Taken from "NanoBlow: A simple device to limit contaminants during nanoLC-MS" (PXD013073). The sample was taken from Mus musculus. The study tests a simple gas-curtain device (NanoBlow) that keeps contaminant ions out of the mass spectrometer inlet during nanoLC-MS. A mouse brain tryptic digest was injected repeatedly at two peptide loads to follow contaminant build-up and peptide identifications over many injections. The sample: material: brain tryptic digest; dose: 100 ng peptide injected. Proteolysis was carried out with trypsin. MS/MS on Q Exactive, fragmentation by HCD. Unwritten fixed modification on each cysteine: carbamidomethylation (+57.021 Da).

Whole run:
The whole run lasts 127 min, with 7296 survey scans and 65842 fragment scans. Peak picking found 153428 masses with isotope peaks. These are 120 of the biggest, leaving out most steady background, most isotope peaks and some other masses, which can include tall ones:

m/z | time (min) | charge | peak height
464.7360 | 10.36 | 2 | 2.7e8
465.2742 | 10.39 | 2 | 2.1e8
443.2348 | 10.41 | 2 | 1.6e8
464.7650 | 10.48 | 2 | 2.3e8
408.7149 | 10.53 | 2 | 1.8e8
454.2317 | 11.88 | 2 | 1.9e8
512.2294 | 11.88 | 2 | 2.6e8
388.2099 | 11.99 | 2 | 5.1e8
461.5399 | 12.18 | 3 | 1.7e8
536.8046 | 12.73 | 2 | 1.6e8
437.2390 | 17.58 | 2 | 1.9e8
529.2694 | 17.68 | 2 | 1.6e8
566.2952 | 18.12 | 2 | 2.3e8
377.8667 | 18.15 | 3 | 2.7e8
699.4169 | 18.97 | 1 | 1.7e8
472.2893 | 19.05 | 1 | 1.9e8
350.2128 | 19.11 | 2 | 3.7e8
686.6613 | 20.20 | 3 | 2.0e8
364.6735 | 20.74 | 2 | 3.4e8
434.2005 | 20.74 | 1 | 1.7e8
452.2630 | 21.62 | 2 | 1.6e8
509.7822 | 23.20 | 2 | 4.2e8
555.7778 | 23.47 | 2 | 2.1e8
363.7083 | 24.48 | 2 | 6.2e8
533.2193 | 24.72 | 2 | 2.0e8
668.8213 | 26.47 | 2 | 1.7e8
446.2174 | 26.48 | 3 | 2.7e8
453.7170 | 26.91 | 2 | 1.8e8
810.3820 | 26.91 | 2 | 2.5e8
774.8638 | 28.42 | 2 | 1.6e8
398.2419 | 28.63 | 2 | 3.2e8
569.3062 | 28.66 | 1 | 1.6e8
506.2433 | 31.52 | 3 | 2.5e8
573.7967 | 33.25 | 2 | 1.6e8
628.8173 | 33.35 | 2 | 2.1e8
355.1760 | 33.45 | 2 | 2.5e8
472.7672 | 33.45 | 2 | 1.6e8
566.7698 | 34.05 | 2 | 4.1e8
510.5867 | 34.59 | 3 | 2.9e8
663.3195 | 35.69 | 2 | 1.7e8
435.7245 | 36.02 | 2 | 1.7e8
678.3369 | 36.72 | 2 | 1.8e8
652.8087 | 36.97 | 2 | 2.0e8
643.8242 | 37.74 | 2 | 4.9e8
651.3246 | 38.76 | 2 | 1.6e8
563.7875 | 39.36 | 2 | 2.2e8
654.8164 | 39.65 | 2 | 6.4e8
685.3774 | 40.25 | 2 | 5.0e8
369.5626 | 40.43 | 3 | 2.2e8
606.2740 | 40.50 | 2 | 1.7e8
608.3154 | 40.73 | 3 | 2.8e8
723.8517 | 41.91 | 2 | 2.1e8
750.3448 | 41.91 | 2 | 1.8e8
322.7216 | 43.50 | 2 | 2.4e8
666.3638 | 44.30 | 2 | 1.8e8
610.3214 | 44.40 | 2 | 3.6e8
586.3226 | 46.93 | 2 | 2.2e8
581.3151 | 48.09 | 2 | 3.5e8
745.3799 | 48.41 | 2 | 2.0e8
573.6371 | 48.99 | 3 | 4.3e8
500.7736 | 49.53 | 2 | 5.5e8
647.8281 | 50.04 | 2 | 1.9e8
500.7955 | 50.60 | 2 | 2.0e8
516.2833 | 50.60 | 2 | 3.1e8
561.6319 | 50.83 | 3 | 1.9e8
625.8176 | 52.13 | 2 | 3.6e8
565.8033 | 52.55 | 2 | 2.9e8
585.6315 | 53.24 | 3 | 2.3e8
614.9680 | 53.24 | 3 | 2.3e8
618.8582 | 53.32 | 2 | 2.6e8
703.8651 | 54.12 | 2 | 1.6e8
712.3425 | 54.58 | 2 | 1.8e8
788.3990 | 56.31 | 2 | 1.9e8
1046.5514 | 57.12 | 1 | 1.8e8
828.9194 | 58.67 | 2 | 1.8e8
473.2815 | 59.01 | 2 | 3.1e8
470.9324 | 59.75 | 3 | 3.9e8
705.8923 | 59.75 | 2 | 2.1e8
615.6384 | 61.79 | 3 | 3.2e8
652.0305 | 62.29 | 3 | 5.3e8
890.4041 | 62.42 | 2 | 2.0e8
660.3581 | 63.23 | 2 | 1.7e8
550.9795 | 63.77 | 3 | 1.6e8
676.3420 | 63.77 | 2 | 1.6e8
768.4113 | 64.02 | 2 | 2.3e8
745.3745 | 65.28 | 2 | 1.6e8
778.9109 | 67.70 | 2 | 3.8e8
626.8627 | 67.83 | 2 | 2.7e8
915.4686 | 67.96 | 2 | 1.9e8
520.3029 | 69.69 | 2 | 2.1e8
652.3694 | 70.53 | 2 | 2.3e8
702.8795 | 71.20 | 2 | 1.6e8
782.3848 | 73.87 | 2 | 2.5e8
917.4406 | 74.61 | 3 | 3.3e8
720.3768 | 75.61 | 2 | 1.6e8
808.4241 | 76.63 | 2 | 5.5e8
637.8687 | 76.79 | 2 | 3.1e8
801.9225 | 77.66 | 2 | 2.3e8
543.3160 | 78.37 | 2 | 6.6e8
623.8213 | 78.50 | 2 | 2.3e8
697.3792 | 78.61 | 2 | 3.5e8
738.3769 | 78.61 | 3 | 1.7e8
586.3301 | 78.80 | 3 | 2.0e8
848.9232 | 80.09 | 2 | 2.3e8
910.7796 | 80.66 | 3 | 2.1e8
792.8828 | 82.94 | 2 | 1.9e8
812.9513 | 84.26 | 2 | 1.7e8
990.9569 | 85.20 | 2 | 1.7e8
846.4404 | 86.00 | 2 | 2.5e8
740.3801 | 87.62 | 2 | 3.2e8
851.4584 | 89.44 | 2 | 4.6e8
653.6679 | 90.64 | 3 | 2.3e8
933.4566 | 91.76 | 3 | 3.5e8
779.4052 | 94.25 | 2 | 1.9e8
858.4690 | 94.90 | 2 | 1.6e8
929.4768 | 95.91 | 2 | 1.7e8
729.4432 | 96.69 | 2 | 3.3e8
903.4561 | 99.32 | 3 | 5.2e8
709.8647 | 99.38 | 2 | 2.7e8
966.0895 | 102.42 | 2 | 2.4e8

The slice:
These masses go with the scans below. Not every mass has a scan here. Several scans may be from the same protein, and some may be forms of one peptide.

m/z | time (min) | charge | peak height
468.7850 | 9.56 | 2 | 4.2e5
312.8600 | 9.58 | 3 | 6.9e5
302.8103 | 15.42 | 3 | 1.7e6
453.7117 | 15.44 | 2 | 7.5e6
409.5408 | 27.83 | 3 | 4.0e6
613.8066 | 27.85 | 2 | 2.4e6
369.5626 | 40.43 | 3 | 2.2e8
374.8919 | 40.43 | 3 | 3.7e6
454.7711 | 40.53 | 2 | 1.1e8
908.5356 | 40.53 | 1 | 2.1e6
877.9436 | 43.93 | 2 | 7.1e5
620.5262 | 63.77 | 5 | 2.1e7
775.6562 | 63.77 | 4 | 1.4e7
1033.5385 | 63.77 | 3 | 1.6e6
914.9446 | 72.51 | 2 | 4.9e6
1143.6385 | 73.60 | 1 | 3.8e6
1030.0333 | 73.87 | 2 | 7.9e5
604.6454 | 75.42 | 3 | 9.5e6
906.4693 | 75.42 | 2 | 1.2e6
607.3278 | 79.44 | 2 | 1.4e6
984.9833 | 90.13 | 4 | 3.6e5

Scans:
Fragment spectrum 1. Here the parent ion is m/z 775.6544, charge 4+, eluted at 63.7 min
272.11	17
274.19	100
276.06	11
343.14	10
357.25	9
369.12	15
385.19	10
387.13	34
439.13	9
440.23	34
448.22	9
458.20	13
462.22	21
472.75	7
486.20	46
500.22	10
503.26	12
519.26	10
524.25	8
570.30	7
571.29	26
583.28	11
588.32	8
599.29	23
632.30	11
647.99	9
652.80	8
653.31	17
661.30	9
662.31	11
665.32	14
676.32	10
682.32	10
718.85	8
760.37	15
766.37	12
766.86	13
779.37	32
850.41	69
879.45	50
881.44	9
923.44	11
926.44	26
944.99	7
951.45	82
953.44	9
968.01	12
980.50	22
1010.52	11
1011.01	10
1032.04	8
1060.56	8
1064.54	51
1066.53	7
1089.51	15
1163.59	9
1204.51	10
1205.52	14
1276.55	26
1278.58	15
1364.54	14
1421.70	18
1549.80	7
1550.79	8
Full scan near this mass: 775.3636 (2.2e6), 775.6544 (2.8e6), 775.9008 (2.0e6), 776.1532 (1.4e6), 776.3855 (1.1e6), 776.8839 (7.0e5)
Peptide call: ALSDHHVYLEGTLLKPNMVTPGHACPIK as its M+1 isotope - 0.80
What each peak is:
  343.14 int. PNM
  357.25 y3
  440.23 y8++
  462.22 b8++
  524.25 b5
  571.29 y5-NH3
  583.28 b10++
  588.32 y5
  653.31 b12-H2O++
  661.30 b6
  662.31 b12++
  718.85 b13++
  760.37 b7
  879.45 y8
  923.44 b8
  944.99 b17++
  980.50 y9
  1010.52 b18++
  1032.04 y19++
  1421.70 y13
  1549.80 b14
  1550.79 b14 13C

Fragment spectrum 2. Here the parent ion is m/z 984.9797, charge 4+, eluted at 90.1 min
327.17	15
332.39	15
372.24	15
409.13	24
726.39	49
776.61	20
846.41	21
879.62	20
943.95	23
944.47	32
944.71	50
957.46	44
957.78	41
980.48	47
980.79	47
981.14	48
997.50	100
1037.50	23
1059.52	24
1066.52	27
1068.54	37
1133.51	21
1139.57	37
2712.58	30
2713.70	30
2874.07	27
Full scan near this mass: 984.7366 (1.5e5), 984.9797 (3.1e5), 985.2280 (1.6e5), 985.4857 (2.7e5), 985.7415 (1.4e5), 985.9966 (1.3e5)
Peptide call: YPLGDGCSTLLADVLQTHNTVFQEHAAPSSPGTAPAGR as its M+1 isotope - 0.40; else YPLGDGCSTLLADVLQ[+0.9840]THNTVFQEHAAPSSPGTAPAGR - 0.10; else YPLGDGCSTLLADVLQTHN[+0.9840]TVFQEHAAPSSPGTAPAGR - 0.10
The extra dalton could be deamidation or an isotope peak.
What each peak is for the leading candidate:
  726.39 y8
  980.48 b27+++
  997.50 y11
  1066.52 y21++
  1068.54 y12
  1139.57 y13

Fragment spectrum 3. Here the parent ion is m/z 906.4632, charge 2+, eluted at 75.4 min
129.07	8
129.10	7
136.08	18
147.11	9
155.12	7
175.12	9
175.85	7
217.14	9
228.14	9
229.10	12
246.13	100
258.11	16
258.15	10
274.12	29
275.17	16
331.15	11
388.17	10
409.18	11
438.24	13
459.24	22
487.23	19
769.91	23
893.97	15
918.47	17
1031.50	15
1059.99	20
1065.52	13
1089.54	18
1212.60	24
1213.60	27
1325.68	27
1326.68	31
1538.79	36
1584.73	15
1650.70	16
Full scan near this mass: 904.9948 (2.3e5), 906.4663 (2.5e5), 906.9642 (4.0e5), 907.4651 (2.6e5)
Peptide call: CIGGVIFFHETLYQK - 0.99
What each peak is:
  129.10 y1-H2O
  136.08 Imm-Y
  147.11 y1
  228.14 int. IGG
  246.13 a2
  258.15 y2-NH3
  274.12 b2
  275.17 y2
  331.15 b3
  388.17 b4
  438.24 y3
  459.24 a5
  487.23 b5
  769.91 y13++
  918.47 y7
  1031.50 b9
  1065.52 y8
  1212.60 y9
  1213.60 y9 13C
  1325.68 y10
  1326.68 y10 13C
  1538.79 y13

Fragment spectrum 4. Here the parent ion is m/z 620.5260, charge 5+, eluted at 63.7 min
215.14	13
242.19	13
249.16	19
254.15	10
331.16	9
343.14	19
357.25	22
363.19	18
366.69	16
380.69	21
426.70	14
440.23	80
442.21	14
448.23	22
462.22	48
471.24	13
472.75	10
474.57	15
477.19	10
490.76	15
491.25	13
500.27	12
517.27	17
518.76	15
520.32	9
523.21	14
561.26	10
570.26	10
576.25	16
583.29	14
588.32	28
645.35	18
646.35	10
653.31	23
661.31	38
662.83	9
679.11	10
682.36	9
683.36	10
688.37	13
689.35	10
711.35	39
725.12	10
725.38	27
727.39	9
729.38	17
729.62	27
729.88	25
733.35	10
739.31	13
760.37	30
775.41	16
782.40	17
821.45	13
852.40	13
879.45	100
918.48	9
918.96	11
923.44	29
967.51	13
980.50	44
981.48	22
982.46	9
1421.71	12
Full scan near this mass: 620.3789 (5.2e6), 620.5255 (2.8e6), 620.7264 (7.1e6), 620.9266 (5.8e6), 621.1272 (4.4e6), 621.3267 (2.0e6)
Peptide call: ALSDHHVYLEGTLLKPNMVTPGHACPIK - 0.99
What each peak is:
  215.14 int. TL
  242.19 y2-H2O
  254.15 b3-H2O
  331.16 b6++
  343.14 int. PNM
  357.25 y3
  363.19 y6++
  380.69 b7++
  440.23 y8++
  442.21 int. PNMV
  462.22 b8++
  471.24 int. KPNM
  474.57 y13+++
  477.19 int. SDHH
  490.76 y9++
  517.27 y4
  518.76 b9++
  523.21 int. PGHAC
  583.29 b10++
  588.32 y5
  645.35 y18+++
  653.31 b12-H2O++
  661.31 b6
  662.83 y12++
  688.37 y19+++
  711.35 y13++
  725.38 y6
  760.37 b7
  775.41 b14++
  782.40 y7
  879.45 y8
  923.44 b8
  967.51 y18++
  980.50 y9
  1421.71 y13

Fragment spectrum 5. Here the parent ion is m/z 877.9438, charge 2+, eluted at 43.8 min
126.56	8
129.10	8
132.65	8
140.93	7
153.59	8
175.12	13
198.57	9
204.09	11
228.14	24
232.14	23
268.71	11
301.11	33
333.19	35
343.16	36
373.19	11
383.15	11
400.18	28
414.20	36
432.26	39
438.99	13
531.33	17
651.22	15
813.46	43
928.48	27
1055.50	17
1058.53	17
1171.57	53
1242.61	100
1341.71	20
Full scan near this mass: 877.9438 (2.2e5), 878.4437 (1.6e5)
Peptide call: INDAVANEDGPQVVTGR - 0.99
What each peak is:
  175.12 y1
  228.14 b2
  232.14 y2
  301.11 int. NDA
  333.19 y3
  343.16 b3
  400.18 int. NDAV
  414.20 b4
  432.26 y4
  531.33 y5
  813.46 y8
  928.48 y9
  1171.57 y11
  1242.61 y12

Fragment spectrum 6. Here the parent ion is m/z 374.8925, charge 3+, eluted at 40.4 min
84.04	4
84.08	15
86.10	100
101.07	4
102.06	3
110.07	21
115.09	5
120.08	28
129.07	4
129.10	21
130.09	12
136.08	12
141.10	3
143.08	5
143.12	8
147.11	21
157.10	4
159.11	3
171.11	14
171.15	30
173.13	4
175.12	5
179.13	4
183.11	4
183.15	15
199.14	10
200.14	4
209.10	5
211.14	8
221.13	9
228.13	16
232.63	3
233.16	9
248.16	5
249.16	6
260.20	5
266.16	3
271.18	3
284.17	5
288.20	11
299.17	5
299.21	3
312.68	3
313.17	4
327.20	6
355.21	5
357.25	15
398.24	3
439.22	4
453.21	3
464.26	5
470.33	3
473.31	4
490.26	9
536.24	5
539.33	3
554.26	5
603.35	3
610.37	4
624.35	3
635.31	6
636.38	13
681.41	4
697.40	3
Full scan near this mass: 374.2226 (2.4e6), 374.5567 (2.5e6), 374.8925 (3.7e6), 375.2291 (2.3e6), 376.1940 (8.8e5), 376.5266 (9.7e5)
Peptide call: no peptide assigned

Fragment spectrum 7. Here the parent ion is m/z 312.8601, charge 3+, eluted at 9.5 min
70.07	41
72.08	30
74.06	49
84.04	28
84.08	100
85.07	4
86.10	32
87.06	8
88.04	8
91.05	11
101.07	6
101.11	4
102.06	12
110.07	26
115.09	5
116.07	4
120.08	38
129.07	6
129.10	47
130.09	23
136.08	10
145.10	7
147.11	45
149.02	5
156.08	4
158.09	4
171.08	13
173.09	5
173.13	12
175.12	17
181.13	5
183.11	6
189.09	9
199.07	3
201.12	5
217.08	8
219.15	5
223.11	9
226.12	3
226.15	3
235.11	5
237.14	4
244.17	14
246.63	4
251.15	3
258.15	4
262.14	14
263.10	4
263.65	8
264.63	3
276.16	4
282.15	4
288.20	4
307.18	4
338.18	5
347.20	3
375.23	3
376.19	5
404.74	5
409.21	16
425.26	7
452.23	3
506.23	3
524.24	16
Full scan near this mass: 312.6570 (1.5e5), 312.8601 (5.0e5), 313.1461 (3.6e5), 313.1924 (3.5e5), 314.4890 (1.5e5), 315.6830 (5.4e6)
Peptide call: KTAAHAIPK - 0.90
What each peak is:
  70.07 Imm-P
  74.06 y1++
  84.08 Imm-K-NH3
  86.10 Imm-L/I
  101.11 a1
  110.07 Imm-H
  129.10 y1-H2O
  130.09 y1-NH3
  147.11 y1
  226.15 y2-H2O
  244.17 y2
  246.63 b5-NH3++
  282.15 b6-NH3++
  307.18 precursor-NH3+++
  404.74 y8++

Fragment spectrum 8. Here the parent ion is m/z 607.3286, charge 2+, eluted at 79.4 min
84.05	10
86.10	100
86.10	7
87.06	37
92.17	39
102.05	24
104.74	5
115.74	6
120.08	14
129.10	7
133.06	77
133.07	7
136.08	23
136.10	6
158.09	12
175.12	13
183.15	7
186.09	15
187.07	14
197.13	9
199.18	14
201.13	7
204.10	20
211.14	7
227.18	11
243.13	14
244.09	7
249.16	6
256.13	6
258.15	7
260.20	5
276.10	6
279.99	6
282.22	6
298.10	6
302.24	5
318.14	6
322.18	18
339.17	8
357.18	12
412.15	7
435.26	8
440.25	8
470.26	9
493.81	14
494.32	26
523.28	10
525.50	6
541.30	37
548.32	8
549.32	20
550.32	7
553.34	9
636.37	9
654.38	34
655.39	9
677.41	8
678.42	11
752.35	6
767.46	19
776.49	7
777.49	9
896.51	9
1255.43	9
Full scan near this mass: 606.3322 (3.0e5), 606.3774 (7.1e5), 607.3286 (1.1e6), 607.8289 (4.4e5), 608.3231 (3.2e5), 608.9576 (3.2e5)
Peptide call: TPSALAILENAN - 0.99
What each peak is:
  84.05 Imm-E-H2O
  86.10 Imm-L/I
  87.06 Imm-N
  102.05 Imm-E
  133.06 y1
  186.09 y2-H2O
  187.07 y2-NH3
  199.18 int. IL-CO
  204.10 y2
  227.18 int. IL
  243.13 int. LE
  244.09 int. EN
  256.13 int. PSA
  258.15 a3
  318.14 y3
  339.17 b4-H2O
  357.18 b4
  440.25 int. PSALA
  470.26 b5
  523.28 b6-H2O
  541.30 b6
  553.34 int. PSALAI
  636.37 b7-H2O
  654.38 b7
  767.46 b8
  896.51 b9

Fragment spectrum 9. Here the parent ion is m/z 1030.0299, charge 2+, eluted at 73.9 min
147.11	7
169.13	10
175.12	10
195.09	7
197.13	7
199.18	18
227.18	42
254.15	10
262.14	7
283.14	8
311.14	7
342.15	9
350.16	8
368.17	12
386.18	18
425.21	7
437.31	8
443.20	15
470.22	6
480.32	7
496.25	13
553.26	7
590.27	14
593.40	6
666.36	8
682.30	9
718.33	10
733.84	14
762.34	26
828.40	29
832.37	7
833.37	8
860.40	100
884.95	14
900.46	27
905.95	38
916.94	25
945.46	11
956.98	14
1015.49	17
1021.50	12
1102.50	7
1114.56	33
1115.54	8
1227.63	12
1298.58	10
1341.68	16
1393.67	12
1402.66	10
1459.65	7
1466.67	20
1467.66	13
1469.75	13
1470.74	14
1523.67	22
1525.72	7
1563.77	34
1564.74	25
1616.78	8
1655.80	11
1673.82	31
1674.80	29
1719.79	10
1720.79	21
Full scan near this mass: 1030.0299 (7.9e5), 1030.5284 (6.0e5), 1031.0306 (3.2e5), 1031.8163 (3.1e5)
Peptide call: LILPVGPAGGNQM[+15.9949]LEQYDK - 0.99
What each peak is:
  147.11 y1
  199.18 a2
  227.18 b2
  254.15 int. PVG
  262.14 y2
  425.21 y3
  437.31 b4
  553.26 y4
  593.40 b6
  682.30 y5
  733.84 y13++
  762.34 y14++
  828.40 y16-CH4SO++
  860.40 y16++
  884.95 y17-CH4SO++
  916.94 y17++
  1021.50 precursor-NH3++
  1298.58 y11
  1402.66 y13-CH4SO
  1466.67 y13
  1523.67 y14
  1655.80 y16-CH4SO
  1719.79 y16

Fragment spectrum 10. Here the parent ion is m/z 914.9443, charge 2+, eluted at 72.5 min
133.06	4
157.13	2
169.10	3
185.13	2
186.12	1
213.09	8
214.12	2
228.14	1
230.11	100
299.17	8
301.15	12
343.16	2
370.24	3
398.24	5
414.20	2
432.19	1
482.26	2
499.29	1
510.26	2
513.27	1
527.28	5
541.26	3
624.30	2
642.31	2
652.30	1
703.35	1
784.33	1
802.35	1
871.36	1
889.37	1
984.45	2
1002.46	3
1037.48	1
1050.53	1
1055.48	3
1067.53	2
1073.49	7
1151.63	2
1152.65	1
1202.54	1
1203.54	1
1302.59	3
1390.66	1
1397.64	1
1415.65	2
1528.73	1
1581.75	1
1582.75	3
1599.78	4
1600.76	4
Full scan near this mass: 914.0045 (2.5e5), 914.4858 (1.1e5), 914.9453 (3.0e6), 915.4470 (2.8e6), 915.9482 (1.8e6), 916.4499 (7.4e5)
Peptide call: ALNVEPDGTGLTCSLAPN - 0.98
What each peak is:
  133.06 y1
  157.13 a2
  169.10 int. AP
  185.13 b2
  186.12 int. NV-CO
  213.09 y2-NH3
  214.12 int. NV
  228.14 int. LN
  230.11 y2
  299.17 b3
  301.15 y3
  343.16 int. NVE
  370.24 a4
  398.24 b4
  432.19 int. GLTC
  499.29 a5
  510.26 b5-NH3
  527.28 b5
  541.26 int. PDGTGL
  1073.49 y11-NH3
  1302.59 y13
  1397.64 b14-H2O
  1415.65 b14
  1528.73 b15
  1581.75 b16-H2O
  1582.75 b16-NH3
  1599.78 b16

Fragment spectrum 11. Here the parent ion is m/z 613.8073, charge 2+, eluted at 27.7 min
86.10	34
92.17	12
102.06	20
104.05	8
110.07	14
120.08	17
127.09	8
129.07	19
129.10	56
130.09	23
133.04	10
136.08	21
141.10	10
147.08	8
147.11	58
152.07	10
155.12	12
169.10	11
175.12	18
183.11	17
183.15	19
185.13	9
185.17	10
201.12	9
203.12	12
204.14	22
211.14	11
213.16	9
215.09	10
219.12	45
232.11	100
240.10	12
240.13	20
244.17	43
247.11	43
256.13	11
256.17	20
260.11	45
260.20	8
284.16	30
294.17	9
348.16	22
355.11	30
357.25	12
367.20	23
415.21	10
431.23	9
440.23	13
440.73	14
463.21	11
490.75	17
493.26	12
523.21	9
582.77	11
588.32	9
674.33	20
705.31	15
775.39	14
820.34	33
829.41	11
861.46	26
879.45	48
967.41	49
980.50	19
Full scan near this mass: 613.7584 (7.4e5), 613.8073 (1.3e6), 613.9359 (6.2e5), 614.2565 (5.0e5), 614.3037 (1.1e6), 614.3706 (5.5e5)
Compared with scan 4, this peptide measures about 1871.99 Da lighter. The peaks in common include that scan's y3, y5, y8, y8++, y9 and y9++.
Peptide call: M[+15.9949]VTPGHACPIK - 0.99
What each peak is:
  86.10 Imm-L/I
  104.05 Imm-M
  110.07 Imm-H
  129.10 y1-H2O
  130.09 y1-NH3
  133.04 Imm-C(cam)
  147.11 y1
  183.11 b2-CH4SO
  219.12 a2
  247.11 b2
  256.13 int. TPG
  260.20 y2
  284.16 b3-CH4SO
  348.16 b3
  357.25 y3
  440.23 y8++
  440.73 y8++ 13C
  490.75 y9++
  523.21 int. PGHAC
  588.32 y5
  879.45 y8
  967.41 b9
  980.50 y9

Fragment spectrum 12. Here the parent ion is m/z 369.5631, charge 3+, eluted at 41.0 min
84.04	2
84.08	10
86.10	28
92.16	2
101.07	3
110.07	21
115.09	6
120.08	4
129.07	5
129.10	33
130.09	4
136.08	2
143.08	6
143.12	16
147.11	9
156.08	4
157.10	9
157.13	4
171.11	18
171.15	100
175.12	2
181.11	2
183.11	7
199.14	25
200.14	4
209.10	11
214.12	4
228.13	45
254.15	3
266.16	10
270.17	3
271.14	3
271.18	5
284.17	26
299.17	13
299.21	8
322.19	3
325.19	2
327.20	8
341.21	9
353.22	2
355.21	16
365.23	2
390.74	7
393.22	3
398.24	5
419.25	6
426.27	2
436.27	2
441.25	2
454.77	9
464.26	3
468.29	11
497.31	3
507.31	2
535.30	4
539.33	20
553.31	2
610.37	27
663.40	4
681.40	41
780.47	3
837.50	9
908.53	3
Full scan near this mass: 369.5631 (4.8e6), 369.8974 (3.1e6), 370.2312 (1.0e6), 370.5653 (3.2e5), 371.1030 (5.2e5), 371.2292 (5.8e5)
Peptide call: VVAGVAAALAHK - 0.99
What each peak is:
  84.08 Imm-K-NH3
  86.10 Imm-L/I
  101.07 int. AG-CO
  110.07 Imm-H
  115.09 int. AA-CO
  129.07 int. AG
  129.10 y1-H2O
  130.09 y1-NH3
  143.08 int. AA
  143.12 int. VA-CO
  147.11 y1
  157.10 int. GV
  171.11 int. VA
  171.15 a2
  181.11 int. AH-CO
  199.14 b2
  209.10 int. AH
  214.12 int. AAA
  228.13 int. VAG
  266.16 y2-H2O
  270.17 y5++
  284.17 y2
  299.17 int. AGVA
  299.21 a4
  322.19 int. LAH
  327.20 b4
  341.21 y7++
  355.21 y3
  390.74 y8++
  393.22 int. ALAH
  419.25 y9++
  426.27 b5
  454.77 y10++
  468.29 y4
  497.31 b6
  539.33 y5
  610.37 y6
  681.40 y7
  780.47 y8
  837.50 y9
  908.53 y10

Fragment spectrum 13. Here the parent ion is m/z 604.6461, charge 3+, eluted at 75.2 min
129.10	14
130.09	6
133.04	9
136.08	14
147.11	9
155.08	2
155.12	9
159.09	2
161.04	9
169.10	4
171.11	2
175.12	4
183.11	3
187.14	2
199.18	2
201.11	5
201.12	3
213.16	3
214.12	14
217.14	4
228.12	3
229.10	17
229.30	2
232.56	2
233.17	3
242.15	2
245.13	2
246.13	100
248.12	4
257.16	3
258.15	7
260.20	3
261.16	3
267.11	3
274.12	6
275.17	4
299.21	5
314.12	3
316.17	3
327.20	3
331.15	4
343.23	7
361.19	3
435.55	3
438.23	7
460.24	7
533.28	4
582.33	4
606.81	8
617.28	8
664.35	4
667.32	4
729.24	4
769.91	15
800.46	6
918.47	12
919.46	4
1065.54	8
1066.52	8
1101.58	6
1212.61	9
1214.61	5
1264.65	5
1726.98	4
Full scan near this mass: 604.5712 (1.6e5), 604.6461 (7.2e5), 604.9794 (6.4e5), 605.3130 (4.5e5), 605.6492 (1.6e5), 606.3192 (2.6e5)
The same neutral mass as scan 3, in a different charge state and at about the same time. Recurring here: that scan's b3, y1, y2, y3, y7, y8, y9 and y13++.
Peptide call: CIGGVIFFHETLYQK - 0.99
What each peak is:
  129.10 y1-H2O
  130.09 y1-NH3
  133.04 a1
  136.08 Imm-Y
  147.11 y1
  171.11 int. IG
  213.16 int. VI
  214.12 int. GGV
  233.17 int. IF-CO
  246.13 a2
  257.16 y2-H2O
  258.15 y2-NH3
  261.16 int. IF
  267.11 int. HE
  274.12 b2
  275.17 y2
  327.20 int. IGGV
  331.15 b3
  438.23 y3
  533.28 y8++
  606.81 y9++
  769.91 y13++
  918.47 y7
  1065.54 y8
  1212.61 y9

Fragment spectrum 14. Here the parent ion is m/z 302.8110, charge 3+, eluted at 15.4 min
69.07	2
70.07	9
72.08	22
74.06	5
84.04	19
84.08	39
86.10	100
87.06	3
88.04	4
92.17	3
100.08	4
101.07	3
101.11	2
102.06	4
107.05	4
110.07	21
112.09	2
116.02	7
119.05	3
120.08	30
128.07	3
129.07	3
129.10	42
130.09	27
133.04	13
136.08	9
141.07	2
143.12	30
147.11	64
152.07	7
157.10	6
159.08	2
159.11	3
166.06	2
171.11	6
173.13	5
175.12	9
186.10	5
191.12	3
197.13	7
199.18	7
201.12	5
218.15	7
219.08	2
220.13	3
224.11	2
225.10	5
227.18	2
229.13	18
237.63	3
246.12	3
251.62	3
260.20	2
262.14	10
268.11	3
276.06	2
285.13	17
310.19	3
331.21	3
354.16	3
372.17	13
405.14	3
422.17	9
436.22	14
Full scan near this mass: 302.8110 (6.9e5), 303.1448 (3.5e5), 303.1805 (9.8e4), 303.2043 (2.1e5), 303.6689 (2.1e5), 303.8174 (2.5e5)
Peptide call: FHSLCDK - 0.90
What each peak is:
  74.06 y1++
  84.08 Imm-K-NH3
  86.10 Imm-L/I
  88.04 Imm-D
  101.11 Imm-K
  110.07 Imm-H
  120.08 Imm-F
  129.10 y1-H2O
  130.09 y1-NH3
  133.04 Imm-C(cam)
  147.11 y1
  173.13 int. SL-CO
  201.12 int. SL
  225.10 int. HS
  262.14 y2
  276.06 int. CD
  285.13 b2
  354.16 b3-H2O
  372.17 b3
  405.14 y3-NH3
  422.17 y3

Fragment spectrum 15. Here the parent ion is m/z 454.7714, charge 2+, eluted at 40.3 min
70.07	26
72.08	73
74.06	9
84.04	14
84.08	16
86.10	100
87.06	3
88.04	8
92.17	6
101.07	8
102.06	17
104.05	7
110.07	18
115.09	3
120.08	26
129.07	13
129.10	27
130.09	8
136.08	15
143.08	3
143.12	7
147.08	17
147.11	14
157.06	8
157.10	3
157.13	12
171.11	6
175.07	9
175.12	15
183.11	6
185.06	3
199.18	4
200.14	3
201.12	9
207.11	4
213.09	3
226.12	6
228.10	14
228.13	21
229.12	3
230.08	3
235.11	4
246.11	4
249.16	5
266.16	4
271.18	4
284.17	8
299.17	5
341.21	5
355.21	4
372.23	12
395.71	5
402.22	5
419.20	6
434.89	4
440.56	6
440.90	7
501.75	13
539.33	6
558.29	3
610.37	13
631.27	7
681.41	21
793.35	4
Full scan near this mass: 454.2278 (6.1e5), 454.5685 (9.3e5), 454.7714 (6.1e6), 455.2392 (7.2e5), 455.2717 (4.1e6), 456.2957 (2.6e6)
Compared with scan 12, this peptide measures about 198.14 Da lighter. Shared peaks include that scan's y1, y2, y3, y5, y6, y7 and y7++. Moved by the same mass: that scan's b4 to 129.07 (b2 here), b5 to 228.13 (b3 here), b6 to 299.17 (b4 here).
Peptide call: AGVAAALAHK - 0.99
What each peak is:
  72.08 Imm-V
  84.08 Imm-K-NH3
  86.10 Imm-L/I
  101.07 a2
  110.07 Imm-H
  115.09 int. AA-CO
  129.07 b2
  129.10 y1-H2O
  130.09 y1-NH3
  143.08 int. AA
  143.12 int. VA-CO
  147.11 y1
  157.10 int. GV
  171.11 int. VA
  200.14 a3
  228.13 b3
  266.16 y2-H2O
  271.18 a4
  284.17 y2
  299.17 b4
  341.21 y7++
  355.21 y3
  539.33 y5
  610.37 y6
  681.41 y7

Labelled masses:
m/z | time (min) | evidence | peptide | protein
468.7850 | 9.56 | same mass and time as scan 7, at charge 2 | KTAAHAIPK | Ap3b2
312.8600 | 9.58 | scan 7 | KTAAHAIPK | Ap3b2
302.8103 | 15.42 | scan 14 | FHSLCDK | Txn
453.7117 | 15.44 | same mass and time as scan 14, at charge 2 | FHSLCDK | Txn
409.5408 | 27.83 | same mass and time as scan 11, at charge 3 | M[+15.9949]VTPGHACPIK | Aldoc
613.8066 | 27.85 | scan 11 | M[+15.9949]VTPGHACPIK | Aldoc
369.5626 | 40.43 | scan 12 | VVAGVAAALAHK | a variant or close relative of Hbb-b1
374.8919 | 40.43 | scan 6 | unknown | -
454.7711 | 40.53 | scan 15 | AGVAAALAHK | a variant or close relative of Hbb-b1
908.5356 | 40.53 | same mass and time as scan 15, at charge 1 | AGVAAALAHK | a variant or close relative of Hbb-b1
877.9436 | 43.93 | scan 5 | INDAVANEDGPQVVTGR | Pitpnm2
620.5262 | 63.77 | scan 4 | ALSDHHVYLEGTLLKPNMVTPGHACPIK | Aldoc
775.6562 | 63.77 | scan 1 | ALSDHHVYLEGTLLKPNMVTPGHACPIK as its M+1 isotope (uncertain) | Aldoc, if the peptide is right
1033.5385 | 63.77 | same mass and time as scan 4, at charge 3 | ALSDHHVYLEGTLLKPNMVTPGHACPIK | Aldoc
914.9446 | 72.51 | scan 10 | ALNVEPDGTGLTCSLAPN | Prdx5
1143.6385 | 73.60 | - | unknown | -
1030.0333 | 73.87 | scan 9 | LILPVGPAGGNQM[+15.9949]LEQYDK | Pcmt1
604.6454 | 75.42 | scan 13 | CIGGVIFFHETLYQK | Aldoc
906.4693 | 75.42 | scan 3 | CIGGVIFFHETLYQK | Aldoc
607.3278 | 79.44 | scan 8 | TPSALAILENAN | Aldoc
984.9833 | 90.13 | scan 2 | YPLGDGCSTLLADVLQTHNTVFQEHAAPSSPGTAPAGR as its M+1 isotope (only a guess) | Pitpnm2, if the peptide is right

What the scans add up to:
- Scans 3, 4, 8, 11 and 13: 4 peptides of Fructose-bisphosphate aldolase C (Aldoc, P05063). These scans cover residues 73-87, 158-169 and 216-243 of its 363 residues. Scan 1 may belong here too.
- Scans 12 and 15: 2 peptides of Hemoglobin subunit beta-1 (Hbb-b1, P02088) or of its close relatives.